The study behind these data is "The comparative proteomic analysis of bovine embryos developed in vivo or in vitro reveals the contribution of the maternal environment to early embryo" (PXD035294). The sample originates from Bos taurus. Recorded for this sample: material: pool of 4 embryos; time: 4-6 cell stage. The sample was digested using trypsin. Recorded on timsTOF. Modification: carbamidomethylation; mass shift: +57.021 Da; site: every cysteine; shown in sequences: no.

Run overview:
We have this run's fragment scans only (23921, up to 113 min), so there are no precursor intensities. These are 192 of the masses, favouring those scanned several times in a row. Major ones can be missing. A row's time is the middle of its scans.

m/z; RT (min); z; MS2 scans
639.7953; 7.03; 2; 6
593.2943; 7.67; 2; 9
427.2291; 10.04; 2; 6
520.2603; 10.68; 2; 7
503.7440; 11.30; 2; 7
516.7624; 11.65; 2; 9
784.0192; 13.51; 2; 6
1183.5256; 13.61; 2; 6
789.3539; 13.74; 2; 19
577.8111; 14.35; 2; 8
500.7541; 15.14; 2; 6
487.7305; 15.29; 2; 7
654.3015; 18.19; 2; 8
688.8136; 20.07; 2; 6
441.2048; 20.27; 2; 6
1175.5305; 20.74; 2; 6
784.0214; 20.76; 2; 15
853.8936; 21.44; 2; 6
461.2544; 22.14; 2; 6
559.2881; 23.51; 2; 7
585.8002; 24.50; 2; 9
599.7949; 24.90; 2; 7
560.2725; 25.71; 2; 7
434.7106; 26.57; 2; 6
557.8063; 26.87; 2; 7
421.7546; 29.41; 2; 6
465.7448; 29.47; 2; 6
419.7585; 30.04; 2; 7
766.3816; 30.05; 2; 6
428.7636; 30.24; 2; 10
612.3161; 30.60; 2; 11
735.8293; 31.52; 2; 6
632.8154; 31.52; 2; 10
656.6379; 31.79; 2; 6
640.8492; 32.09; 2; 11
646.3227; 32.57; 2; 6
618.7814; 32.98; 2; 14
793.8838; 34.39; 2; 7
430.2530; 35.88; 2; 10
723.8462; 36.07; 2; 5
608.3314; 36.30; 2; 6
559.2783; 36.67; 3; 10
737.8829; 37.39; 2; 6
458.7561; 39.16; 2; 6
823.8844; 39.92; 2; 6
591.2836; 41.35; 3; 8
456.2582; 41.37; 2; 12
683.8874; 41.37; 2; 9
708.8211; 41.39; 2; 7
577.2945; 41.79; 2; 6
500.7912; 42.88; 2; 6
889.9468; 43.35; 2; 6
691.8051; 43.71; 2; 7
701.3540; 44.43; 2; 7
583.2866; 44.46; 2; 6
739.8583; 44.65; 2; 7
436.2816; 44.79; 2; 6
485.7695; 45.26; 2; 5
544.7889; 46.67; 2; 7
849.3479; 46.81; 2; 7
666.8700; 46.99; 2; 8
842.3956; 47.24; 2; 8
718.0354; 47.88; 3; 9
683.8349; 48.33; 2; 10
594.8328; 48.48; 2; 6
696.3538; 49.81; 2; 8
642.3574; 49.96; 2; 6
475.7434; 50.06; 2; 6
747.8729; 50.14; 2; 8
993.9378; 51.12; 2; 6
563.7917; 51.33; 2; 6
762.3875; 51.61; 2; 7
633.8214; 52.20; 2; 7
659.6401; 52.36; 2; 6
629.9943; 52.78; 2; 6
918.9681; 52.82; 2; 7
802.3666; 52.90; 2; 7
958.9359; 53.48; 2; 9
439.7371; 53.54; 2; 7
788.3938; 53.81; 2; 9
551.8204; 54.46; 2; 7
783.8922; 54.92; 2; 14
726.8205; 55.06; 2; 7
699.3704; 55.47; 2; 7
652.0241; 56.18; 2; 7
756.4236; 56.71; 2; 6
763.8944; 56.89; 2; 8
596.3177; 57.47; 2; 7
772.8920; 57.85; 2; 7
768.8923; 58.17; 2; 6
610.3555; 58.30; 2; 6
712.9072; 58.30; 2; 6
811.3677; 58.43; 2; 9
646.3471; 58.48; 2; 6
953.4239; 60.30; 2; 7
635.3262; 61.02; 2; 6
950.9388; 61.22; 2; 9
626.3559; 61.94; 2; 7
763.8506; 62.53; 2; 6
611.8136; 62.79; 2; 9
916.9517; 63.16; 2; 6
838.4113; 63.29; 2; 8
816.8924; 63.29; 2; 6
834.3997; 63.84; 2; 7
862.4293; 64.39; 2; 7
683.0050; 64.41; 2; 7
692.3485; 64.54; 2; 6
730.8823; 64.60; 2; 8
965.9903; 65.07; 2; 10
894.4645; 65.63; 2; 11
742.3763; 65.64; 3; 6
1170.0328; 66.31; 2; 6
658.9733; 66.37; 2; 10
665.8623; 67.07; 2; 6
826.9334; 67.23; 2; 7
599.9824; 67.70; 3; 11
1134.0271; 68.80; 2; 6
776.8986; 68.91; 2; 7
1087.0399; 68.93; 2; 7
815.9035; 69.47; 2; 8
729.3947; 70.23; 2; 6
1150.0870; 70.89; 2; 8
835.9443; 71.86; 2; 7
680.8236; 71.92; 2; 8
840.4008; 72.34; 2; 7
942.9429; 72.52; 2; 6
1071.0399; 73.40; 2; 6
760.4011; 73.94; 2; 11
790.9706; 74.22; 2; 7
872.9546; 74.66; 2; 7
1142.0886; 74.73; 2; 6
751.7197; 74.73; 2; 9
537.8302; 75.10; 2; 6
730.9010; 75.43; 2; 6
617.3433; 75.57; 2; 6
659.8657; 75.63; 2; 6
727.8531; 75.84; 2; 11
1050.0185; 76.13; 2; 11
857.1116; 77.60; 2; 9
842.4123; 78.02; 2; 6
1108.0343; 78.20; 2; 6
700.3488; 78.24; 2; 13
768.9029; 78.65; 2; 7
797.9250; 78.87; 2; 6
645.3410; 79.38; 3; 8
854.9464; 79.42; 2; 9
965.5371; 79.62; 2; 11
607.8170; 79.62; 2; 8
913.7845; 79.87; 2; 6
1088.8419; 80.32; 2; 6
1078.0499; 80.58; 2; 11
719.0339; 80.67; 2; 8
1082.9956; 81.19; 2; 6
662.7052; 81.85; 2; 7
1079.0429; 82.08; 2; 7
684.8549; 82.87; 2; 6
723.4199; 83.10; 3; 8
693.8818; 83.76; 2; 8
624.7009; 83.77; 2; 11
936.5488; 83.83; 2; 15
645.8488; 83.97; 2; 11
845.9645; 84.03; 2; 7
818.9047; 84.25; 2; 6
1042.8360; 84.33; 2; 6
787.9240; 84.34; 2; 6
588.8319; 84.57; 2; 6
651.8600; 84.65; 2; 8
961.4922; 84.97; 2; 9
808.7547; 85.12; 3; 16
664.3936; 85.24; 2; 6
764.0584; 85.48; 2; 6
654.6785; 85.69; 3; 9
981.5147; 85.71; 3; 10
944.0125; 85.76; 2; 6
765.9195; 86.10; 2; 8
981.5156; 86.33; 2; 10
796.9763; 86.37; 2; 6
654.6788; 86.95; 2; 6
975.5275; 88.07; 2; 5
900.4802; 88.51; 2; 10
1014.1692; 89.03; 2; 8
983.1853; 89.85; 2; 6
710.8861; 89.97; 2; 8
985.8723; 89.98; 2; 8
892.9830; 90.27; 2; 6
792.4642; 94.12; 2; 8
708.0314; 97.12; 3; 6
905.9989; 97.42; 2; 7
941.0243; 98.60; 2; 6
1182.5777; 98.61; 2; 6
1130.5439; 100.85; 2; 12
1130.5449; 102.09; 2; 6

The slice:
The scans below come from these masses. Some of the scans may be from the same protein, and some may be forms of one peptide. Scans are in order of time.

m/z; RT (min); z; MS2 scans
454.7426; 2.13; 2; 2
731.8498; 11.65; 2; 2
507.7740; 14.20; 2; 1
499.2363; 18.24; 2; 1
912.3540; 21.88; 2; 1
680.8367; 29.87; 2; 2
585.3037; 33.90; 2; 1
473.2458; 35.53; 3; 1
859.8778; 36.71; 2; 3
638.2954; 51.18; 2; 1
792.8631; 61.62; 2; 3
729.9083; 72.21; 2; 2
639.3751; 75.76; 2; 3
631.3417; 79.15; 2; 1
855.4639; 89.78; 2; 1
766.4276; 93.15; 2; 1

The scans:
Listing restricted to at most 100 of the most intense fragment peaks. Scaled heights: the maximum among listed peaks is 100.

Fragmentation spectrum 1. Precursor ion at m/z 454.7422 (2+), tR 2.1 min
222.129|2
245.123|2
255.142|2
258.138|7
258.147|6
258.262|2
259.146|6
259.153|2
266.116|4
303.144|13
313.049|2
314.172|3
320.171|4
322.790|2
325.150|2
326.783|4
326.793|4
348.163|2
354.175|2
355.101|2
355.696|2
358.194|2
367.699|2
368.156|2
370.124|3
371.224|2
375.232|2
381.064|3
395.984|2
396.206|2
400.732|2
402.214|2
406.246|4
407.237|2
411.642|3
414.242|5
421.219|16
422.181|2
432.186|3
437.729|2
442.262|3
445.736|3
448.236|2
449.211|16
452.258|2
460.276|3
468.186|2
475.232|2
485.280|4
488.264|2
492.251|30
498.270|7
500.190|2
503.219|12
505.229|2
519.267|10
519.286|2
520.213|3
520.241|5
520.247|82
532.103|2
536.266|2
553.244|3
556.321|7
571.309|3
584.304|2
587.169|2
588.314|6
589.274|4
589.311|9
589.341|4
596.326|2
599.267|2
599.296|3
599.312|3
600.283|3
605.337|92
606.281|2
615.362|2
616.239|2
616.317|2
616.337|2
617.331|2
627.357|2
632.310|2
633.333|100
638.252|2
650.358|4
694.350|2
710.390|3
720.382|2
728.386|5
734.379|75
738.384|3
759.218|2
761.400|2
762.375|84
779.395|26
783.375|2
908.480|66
ID: YREALEK - near certain, 99%
From: Superoxide dismutase [Mn], mitochondrial (SOD2, P41976)
Peak annotations:
- 222.13: y4-NH3++
- 258.15: y2-H2O
- 303.14: b2-NH3
- 314.17: int EAL
- 320.17: b2
- 371.22: y3-H2O
- 421.22: a3
- 432.19: b3-NH3
- 442.26: y4-H2O
- 445.74: prec-H2O++
- 449.21: b3
- 460.28: y4
- 492.25: a4
- 503.22: b4-NH3
- 520.25: b4
- 571.31: y5-H2O
- 589.31: y5
- 605.34: a5
- 633.33: b5
- 728.39: y6-NH3
- 734.38: a6
- 762.38: b6
- 908.48: prec

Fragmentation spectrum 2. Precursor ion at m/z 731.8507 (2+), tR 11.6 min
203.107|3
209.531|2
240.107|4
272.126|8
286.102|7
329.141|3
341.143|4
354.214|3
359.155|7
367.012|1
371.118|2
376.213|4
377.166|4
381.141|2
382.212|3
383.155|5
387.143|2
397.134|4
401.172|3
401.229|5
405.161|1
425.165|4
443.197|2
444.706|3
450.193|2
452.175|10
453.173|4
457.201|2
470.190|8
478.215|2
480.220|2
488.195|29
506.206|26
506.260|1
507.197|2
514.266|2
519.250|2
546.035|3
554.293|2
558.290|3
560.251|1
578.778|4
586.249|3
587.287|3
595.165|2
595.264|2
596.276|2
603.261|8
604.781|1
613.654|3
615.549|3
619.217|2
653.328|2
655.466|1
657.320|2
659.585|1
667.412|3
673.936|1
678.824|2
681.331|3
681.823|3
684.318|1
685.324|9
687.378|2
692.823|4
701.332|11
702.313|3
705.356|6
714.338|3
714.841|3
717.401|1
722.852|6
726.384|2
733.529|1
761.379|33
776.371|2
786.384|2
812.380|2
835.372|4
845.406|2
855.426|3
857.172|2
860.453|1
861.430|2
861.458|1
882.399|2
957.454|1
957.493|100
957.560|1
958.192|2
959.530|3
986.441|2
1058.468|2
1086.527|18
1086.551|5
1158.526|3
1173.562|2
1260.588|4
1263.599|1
ID: TTSSEPVGQAEATGK - near certain, 99%
From: Pre-mRNA-splicing regulator WTAP (WTAP, F1MN80)
Peak annotations:
- 272.13: b3-H2O
- 359.16: b4-H2O
- 376.21: y4
- 377.17: b4
- 405.16: int TSSE
- 478.22: a5
- 488.20: b5-H2O
- 506.21: b5
- 558.29: y6-H2O
- 578.78: y12-NH3++
- 587.29: y12++
- 603.26: b6
- 681.33: y14++
- 684.32: b7-H2O
- 722.85: prec-H2O++
- 761.38: y8
- 860.45: y9
- 861.46: y9 M+1
- 957.49: y10
- 1086.55: y11
- 1158.53: b12
- 1173.56: y12
- 1260.59: y13

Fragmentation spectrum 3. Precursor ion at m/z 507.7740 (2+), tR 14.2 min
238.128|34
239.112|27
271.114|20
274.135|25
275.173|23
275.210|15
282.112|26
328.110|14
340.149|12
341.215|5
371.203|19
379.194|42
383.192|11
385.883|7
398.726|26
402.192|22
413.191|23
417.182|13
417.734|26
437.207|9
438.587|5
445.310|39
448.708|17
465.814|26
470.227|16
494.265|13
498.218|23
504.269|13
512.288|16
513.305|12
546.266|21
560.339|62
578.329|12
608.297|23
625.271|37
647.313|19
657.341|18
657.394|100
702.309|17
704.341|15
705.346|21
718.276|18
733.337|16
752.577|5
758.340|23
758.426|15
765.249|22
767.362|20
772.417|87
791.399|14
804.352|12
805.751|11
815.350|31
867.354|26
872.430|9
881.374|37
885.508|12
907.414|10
ID: ELDPDGLKK - near certain, 99%
From: Protein OS-9 (OS9, Q3MHX6)
Peak annotations:
- 275.21: y2
- 340.15: b3-H2O
- 383.19: int PDGL
- 437.21: b4-H2O
- 445.31: y4
- 560.34: y5
- 657.39: y6
- 772.42: y7
- 885.51: y8

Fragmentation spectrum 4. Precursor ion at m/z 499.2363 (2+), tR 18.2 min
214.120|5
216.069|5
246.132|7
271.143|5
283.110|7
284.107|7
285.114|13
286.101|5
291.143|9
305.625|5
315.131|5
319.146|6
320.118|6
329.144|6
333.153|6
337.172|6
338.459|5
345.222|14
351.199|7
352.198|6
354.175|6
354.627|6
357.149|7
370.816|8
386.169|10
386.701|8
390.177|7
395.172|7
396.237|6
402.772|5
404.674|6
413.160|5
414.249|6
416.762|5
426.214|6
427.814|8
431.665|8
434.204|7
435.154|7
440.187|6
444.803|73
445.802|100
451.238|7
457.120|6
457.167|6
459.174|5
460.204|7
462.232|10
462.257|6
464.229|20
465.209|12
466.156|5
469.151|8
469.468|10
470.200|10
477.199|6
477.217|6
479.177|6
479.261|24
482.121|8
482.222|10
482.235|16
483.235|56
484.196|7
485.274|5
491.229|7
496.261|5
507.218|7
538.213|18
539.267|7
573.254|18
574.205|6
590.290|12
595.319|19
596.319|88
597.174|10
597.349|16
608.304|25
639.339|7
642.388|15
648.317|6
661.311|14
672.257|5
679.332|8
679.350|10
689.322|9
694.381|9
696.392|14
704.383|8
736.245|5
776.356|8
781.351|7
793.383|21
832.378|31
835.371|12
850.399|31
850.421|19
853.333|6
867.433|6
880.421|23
ID: FGNAEQGFK - very likely, 90%
From: E3 SUMO-protein ligase RanBP2 (RANBP2, A0A3Q1LLS4)
Peak annotations:
- 291.14: a3
- 351.20: y3
- 390.18: b4
- 462.23: y4-NH3
- 479.26: y4
- 590.29: y5-H2O
- 608.30: y5
- 776.36: y7-NH3
- 793.38: y7
- 850.40: y8

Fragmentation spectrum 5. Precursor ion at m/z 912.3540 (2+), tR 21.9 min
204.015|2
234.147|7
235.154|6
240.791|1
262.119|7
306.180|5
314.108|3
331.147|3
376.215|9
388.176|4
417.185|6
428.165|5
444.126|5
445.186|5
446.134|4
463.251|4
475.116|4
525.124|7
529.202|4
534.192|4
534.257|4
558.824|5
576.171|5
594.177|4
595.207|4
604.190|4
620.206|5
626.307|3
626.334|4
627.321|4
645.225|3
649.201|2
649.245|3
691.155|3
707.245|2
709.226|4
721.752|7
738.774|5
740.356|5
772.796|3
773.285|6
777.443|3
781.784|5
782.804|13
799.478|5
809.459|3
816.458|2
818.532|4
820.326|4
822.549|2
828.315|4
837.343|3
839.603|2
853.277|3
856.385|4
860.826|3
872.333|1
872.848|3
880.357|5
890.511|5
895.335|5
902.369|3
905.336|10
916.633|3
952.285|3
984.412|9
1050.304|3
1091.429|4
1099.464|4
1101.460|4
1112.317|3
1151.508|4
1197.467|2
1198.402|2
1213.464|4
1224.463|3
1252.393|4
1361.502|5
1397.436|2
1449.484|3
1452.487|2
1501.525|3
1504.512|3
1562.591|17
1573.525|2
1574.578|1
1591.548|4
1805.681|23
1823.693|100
ID: NFSNM(+15.99)DDEDNYSAASK - near certain, 99%
From: Centromere/kinetochore protein zw10 homolog (ZW10, A0AAF6DLP6)
Peak annotations:
- 234.15: y2
- 262.12: b2
- 331.15: b3-H2O
- 376.22: y4
- 445.19: b4-H2O
- 463.25: y5
- 626.31: y6
- 707.25: b6-H2O
- 740.36: y7
- 772.80: y14-H2O++
- 773.29: y14-NH3++
- 781.78: y14++
- 880.36: prec-CH4SO++
- 952.29: b8-NH3
- 984.41: y9
- 1099.46: y10
- 1197.47: y11-NH3
- 1198.40: b10
- 1361.50: y12
- 1501.53: b13-H2O
- 1562.59: y14
- 1573.53: b14-NH3
- 1823.69: prec

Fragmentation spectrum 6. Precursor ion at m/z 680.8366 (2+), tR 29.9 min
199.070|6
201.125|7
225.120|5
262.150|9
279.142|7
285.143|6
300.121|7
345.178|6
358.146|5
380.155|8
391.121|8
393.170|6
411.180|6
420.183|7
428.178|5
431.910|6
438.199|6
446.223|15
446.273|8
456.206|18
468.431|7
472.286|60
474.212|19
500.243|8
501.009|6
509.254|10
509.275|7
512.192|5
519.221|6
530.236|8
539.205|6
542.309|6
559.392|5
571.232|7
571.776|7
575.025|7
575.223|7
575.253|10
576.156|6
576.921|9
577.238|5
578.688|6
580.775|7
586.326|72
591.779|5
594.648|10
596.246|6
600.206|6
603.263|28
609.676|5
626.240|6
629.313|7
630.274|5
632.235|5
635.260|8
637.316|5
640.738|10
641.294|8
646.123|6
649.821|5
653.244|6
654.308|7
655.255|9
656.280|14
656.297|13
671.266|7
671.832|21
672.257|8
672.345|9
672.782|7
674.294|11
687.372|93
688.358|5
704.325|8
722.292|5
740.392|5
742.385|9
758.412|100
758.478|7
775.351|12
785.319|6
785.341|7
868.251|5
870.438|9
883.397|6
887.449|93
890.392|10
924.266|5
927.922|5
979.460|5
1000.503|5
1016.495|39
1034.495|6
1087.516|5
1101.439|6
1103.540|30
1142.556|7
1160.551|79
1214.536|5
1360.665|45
ID: SLGSEEATNPISR - near certain, 99%
From: Nuclear FMR1 interacting protein 2 (NUFIP2, A0AAA9TDA2)
Peak annotations:
- 201.13: b2
- 262.15: y2
- 345.18: b4
- 446.22: a5
- 456.21: b5-H2O
- 472.29: y4
- 474.21: b5
- 500.24: y9-NH3++
- 571.78: y11-H2O++
- 580.78: y11++
- 586.33: y5
- 603.26: b6
- 637.32: y12++
- 656.30: b7-H2O
- 671.83: prec-H2O++
- 674.29: b7
- 687.37: y6
- 740.39: y7-H2O
- 758.41: y7
- 775.35: b8
- 870.44: y8-NH3
- 887.45: y8
- 1016.50: y9
- 1103.54: y10
- 1142.56: y11-H2O
- 1160.55: y11
- 1360.67: prec

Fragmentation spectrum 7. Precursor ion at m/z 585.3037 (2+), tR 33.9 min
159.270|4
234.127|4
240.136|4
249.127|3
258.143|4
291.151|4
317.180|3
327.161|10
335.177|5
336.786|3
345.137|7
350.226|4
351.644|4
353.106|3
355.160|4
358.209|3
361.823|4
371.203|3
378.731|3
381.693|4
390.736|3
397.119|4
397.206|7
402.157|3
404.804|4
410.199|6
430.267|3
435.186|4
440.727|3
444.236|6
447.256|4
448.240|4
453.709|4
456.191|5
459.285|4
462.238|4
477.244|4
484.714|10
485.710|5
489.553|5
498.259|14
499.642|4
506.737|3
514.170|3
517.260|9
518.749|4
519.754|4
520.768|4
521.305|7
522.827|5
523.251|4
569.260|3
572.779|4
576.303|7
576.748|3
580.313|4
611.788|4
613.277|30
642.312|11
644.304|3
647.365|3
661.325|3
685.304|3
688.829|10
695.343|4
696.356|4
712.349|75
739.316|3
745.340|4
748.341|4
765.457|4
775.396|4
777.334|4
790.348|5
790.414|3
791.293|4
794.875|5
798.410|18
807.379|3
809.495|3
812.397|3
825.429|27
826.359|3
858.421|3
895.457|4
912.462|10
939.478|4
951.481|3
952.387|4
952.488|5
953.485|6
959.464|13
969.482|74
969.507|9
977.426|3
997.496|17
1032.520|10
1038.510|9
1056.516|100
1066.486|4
ID: ISGSLVDTSYK - near certain, 99%
From: Nucleoporin NDC1 (NDC1, A0A3Q1M337)
Peak annotations:
- 240.14: b3-H2O
- 258.14: b3
- 327.16: b4-H2O
- 397.21: y3
- 519.75: y10-H2O++
- 576.30: prec-H2O++
- 613.28: y5
- 712.35: y6
- 825.43: y7
- 912.46: y8
- 969.48: y9
- 1038.51: y10-H2O
- 1056.52: y10

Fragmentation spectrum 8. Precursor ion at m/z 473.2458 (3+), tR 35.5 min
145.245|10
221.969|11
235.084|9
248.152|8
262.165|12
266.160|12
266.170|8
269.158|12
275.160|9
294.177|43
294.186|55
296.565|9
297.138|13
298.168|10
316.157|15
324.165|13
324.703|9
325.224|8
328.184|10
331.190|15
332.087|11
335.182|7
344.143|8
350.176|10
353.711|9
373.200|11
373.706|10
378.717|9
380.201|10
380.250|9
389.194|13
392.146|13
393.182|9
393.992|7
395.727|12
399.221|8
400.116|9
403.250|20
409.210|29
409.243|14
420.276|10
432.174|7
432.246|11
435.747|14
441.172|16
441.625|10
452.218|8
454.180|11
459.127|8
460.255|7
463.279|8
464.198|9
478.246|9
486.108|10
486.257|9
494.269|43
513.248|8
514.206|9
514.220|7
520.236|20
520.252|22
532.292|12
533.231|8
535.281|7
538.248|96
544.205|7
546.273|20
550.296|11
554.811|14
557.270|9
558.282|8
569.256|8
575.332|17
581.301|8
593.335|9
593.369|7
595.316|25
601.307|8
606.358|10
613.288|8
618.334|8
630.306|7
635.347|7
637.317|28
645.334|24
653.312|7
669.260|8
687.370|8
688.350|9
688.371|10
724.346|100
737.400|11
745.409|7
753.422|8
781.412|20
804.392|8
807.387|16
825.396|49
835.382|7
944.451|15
ID: HKLDVTSVEDFK - near certain, 99%
From: T-complex protein 1 subunit epsilon (CCT5, F1MWD3)
Peak annotations:
- 248.15: b2-H2O
- 266.16: b2
- 294.18: y2
- 328.18: int LDV
- 344.14: int VED
- 392.15: int EDF
- 409.21: y3
- 494.27: b4
- 520.24: y4-H2O
- 520.25: y9++
- 538.25: y4
- 575.33: b5-H2O
- 593.34: b5
- 637.32: y5
- 724.35: y6
- 753.42: a7
- 781.41: b7
- 807.39: y7-H2O
- 825.40: y7

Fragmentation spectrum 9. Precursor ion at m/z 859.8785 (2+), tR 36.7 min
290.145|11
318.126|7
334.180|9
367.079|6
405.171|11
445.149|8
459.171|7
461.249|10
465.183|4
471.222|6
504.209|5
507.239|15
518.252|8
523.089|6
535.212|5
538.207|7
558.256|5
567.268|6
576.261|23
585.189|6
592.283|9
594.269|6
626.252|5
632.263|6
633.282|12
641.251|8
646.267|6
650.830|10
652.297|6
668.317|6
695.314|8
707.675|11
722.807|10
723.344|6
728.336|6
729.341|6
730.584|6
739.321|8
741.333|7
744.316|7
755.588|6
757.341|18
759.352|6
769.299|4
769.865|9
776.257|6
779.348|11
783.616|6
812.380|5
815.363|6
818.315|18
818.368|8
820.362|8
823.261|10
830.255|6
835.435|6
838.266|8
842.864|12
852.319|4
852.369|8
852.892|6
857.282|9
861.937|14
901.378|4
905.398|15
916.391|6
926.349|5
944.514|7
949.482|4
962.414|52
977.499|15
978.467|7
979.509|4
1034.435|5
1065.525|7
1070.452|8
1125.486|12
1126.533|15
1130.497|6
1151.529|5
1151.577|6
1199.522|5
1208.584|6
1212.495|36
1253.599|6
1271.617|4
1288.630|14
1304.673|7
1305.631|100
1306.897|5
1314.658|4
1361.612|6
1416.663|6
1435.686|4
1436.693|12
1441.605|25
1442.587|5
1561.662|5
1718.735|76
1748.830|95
ID: YLTESYGSGQDIDDR - near certain, 99%
From: Unconventional myosin-VI (MYO6, E1BPK6)
Peak annotations:
- 290.15: y2
- 318.13: int TES
- 405.17: y3
- 459.17: int DIDD
- 507.24: b4
- 518.25: y4
- 576.26: b5-H2O
- 594.27: b5
- 633.28: y5
- 729.34: a6
- 739.32: b6-H2O
- 744.32: y6-NH3
- 757.34: b6
- 818.37: y7
- 901.38: b8
- 905.40: y8
- 962.41: y9
- 1125.49: y10
- 1212.50: y11
- 1442.59: y13
- 1718.74: prec

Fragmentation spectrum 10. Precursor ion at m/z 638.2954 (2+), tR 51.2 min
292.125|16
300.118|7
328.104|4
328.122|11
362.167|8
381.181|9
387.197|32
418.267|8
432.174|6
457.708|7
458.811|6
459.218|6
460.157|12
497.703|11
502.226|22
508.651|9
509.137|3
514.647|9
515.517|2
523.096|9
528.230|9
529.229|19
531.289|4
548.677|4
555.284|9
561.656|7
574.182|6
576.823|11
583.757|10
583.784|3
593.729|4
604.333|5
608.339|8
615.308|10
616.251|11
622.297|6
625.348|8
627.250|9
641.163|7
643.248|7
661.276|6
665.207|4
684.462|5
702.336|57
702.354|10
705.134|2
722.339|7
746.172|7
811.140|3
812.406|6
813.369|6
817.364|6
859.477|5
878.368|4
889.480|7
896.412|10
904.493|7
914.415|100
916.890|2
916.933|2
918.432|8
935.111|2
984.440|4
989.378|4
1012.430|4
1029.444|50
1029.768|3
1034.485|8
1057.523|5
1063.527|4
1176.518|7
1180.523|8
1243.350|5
ID: VFDPDSLDPDR - near certain, 99%
From: Endoplasmic reticulum-Golgi intermediate compartment protein 3 (ERGIC3, Q5EAE0)
Peak annotations:
- 300.12: int PDS
- 362.17: b3
- 387.20: y3
- 457.71: y8++
- 459.22: b4
- 502.23: y4
- 528.23: int PDSLD
- 615.31: y5
- 661.28: b6
- 702.34: y6
- 817.36: y7
- 896.41: y8-H2O
- 914.42: y8
- 1012.43: y9-NH3
- 1029.44: y9
- 1176.52: y10

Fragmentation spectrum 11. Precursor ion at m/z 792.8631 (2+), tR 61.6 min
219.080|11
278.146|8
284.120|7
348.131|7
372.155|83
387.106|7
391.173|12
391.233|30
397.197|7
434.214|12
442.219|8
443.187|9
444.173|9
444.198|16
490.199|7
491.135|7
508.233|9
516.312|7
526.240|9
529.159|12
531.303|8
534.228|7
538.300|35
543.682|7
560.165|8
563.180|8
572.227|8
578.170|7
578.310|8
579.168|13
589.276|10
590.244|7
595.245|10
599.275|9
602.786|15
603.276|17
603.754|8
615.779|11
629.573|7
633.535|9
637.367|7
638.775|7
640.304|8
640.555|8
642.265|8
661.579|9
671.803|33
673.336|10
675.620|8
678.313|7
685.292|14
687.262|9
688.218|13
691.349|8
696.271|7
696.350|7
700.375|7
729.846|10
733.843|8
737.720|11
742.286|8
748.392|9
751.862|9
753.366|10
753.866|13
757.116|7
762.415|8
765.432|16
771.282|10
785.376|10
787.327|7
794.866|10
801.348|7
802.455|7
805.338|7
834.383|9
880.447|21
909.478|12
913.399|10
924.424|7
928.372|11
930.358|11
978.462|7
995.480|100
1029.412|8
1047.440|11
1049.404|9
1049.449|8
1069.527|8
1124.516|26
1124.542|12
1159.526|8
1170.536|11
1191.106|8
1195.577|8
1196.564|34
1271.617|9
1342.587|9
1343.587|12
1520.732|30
ID: EIM(+15.99)AEDDQVFLMK - near certain, 99%
From: Dynein light intermediate chain (DYNC1LI1, Q2KII9)
Peak annotations:
- 278.15: y2
- 372.16: b3-H2O
- 391.23: y3
- 443.19: b4-H2O
- 538.30: y4
- 572.23: b5-H2O
- 589.28: y10-H2O++
- 590.24: b5
- 637.37: y5
- 671.80: y11++
- 687.26: b6-H2O
- 748.39: y6-NH3
- 765.43: y6
- 880.45: y7
- 930.36: b8-H2O
- 978.46: y8-NH3
- 995.48: y8
- 1029.41: b9-H2O
- 1047.44: b9
- 1124.54: y9
- 1195.58: y10
- 1342.59: y11
- 1343.59: y11 M+1

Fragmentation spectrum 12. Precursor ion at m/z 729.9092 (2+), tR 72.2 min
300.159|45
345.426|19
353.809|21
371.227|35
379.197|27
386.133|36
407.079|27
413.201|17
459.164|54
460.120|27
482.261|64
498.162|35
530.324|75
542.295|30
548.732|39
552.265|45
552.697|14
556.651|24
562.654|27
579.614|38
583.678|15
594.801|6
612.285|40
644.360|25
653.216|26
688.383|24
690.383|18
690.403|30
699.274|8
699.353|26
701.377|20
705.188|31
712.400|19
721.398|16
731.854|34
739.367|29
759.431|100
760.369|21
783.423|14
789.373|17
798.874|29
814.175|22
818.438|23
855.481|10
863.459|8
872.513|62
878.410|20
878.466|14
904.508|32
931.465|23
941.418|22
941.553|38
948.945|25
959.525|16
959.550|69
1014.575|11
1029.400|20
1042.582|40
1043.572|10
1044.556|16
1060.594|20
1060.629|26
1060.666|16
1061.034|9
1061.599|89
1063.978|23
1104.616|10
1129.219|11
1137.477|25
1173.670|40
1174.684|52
ID: VGELTSLTQIELR - near certain, 99%
From: Volume-regulated anion channel subunit LRRC8A (LRRC8A, Q08E42)
Peak annotations:
- 482.26: b5-H2O
- 530.32: y4
- 721.40: prec-NH3++
- 759.43: y6
- 783.42: b8-H2O
- 855.48: y7-NH3
- 872.51: y7
- 941.55: y8-H2O
- 959.55: y8
- 1014.58: a10
- 1042.58: b10
- 1043.57: y9-NH3
- 1060.59: y9
- 1173.67: y10
- 1174.68: y10 M+1

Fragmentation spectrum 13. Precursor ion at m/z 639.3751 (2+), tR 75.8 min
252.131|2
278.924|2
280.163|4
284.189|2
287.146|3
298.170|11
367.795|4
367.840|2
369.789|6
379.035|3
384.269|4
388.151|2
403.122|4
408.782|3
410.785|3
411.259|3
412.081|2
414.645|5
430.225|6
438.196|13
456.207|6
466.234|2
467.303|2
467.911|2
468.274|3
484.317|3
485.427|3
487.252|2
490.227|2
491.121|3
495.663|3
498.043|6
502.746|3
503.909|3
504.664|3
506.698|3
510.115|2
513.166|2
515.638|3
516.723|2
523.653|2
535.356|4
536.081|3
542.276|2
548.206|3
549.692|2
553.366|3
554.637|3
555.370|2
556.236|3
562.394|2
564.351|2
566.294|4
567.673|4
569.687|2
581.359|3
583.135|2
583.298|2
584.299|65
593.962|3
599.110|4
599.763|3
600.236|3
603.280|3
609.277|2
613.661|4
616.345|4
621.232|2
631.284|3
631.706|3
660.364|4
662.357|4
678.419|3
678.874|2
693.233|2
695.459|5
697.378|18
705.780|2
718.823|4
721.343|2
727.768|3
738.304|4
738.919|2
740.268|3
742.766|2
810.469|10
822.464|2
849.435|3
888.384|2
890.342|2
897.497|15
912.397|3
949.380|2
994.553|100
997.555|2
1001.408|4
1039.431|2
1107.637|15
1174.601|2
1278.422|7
ID: GLLPSLLPGPADK - near certain, 99%
From: Enhancer of mRNA-decapping protein 4 (EDC4, E1BJH1)
Peak annotations:
- 252.13: int PGP
- 284.19: b3
- 411.26: int LLPS
- 430.23: y4
- 438.20: int PGPAD
- 468.27: b5
- 487.25: y5
- 553.37: a6
- 566.29: y6-H2O
- 581.36: b6
- 584.30: y6
- 697.38: y7
- 810.47: y8
- 897.50: y9
- 994.55: y10
- 1107.64: y11

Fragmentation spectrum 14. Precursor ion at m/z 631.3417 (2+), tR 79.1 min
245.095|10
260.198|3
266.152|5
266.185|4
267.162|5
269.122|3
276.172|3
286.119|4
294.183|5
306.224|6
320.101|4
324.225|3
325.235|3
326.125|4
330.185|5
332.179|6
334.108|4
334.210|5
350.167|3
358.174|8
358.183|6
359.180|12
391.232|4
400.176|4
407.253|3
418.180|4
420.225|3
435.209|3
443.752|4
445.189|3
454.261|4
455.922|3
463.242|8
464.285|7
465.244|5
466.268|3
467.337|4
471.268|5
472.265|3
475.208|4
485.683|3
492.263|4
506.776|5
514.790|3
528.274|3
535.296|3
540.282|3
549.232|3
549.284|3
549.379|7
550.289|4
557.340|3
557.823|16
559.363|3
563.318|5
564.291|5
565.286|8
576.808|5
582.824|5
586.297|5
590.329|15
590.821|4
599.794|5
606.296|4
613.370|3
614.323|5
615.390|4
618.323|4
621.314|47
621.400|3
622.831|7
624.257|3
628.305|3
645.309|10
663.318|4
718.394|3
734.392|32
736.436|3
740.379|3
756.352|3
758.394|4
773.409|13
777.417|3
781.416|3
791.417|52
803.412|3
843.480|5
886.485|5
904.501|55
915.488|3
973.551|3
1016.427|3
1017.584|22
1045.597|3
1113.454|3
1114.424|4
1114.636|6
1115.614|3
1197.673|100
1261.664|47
ID: M(+15.99)PILTSLDLSR - very likely, 90%
From: Fas apoptotic inhibitory molecule 1 (FAIM, A0AAA9T6B4)
Peak annotations:
- 245.10: b2
- 324.23: int PIL
- 330.19: a3
- 358.18: b3
- 443.75: y8-H2O++
- 557.82: y10++
- 622.83: prec-NH3++
- 773.41: y7-H2O
- 791.42: y7
- 886.49: y8-H2O
- 904.50: y8
- 1017.58: y9
- 1114.64: y10
- 1261.66: prec

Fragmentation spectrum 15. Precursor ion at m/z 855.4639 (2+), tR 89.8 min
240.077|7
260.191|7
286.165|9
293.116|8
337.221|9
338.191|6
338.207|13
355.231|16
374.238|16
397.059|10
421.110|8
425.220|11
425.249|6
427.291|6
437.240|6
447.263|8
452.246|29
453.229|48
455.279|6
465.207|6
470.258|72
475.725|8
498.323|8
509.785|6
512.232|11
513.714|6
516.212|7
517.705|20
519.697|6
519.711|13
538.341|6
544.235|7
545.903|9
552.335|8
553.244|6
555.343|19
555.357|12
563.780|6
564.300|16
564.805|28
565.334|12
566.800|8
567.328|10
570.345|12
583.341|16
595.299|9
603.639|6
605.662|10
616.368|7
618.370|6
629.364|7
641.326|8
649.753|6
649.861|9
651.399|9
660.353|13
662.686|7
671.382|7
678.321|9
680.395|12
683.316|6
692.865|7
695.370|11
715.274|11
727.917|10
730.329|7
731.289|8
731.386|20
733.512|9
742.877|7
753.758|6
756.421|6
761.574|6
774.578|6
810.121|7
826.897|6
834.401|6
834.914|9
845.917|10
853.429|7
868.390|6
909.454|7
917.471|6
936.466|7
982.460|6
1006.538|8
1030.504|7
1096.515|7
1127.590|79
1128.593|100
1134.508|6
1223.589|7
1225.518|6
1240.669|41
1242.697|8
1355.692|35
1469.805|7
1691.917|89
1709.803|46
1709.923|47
ID: QLLDLPLDADLENLK - near certain, 99%
From: Centromere/kinetochore protein zw10 homolog (ZW10, A0AAF6DLP6)
Peak annotations:
- 260.19: y2
- 337.22: b3-H2O
- 338.21: b3-NH3
- 355.23: b3
- 374.24: y3
- 452.25: b4-H2O
- 453.23: b4-NH3
- 470.26: b4
- 512.23: int PLDAD
- 555.34: a5
- 564.30: y10++
- 565.33: b5-H2O
- 583.34: b5
- 616.37: y5
- 680.40: b6
- 731.39: y6
- 1127.59: y10
- 1128.59: y10 M+1
- 1240.67: y11
- 1355.69: y12
- 1709.92: prec

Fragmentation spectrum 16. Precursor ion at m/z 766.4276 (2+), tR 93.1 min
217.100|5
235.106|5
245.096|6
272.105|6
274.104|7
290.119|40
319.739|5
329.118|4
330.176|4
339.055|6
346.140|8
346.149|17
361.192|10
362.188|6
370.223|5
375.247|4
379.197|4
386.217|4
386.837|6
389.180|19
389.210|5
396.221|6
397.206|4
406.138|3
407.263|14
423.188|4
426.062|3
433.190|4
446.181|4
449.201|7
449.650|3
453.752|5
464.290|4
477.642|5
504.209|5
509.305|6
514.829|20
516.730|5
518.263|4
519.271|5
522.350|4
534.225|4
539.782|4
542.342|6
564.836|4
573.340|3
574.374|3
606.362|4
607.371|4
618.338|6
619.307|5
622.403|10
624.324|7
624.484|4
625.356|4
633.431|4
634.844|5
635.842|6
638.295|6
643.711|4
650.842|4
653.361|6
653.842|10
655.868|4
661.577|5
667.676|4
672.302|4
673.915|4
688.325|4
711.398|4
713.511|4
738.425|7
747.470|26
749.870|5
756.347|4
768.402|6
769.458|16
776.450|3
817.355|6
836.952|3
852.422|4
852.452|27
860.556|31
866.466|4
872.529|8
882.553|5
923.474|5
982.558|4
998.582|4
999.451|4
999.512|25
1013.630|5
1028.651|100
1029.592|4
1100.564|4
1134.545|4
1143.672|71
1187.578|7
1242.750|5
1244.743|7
ID: SAMVDPAINLLFLK - near certain, 99%
From: Pre-mRNA-splicing regulator WTAP (WTAP, F1MN80)
Peak annotations:
- 272.11: b3-H2O
- 290.12: b3
- 346.14: int MVD
- 389.18: b4
- 396.22: int PAIN
- 397.21: int DPAI
- 407.26: y3
- 504.21: b5
- 509.31: int PAINL
- 514.83: y9++
- 633.43: y5
- 672.30: b7
- 747.47: y6
- 860.56: y7
- 1028.65: y9
- 1143.67: y10
- 1242.75: y11

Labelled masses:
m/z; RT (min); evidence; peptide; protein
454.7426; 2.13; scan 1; YREALEK; SOD2
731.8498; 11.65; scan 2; TTSSEPVGQAEATGK; WTAP
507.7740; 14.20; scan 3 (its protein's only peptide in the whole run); ELDPDGLKK; OS9 (rests on one peptide)
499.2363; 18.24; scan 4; FGNAEQGFK; RANBP2
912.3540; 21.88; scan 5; NFSNM(+15.99)DDEDNYSAASK; ZW10
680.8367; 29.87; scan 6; SLGSEEATNPISR; NUFIP2
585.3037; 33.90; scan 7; ISGSLVDTSYK; NDC1
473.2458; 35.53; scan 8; HKLDVTSVEDFK; CCT5
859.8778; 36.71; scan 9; YLTESYGSGQDIDDR; MYO6
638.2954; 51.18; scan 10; VFDPDSLDPDR; ERGIC3
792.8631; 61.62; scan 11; EIM(+15.99)AEDDQVFLMK; DYNC1LI1
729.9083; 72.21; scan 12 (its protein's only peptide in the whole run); VGELTSLTQIELR; LRRC8A (rests on one peptide)
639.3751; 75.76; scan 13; GLLPSLLPGPADK; EDC4
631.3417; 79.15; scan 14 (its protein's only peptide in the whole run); M(+15.99)PILTSLDLSR; FAIM (rests on one peptide)
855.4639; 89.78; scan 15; QLLDLPLDADLENLK; ZW10
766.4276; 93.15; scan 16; SAMVDPAINLLFLK; WTAP

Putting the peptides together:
- Scans 2 and 16: 2 peptides of Pre-mRNA-splicing regulator WTAP (WTAP, F1MN80). These scans cover residues 110-123 and 254-268 of its 396 residues.
- Scans 5 and 15: 2 peptides of Centromere/kinetochore protein zw10 homolog (ZW10, A0AAF6DLP6). These scans cover residues 306-320 and 615-630 of its 785 residues.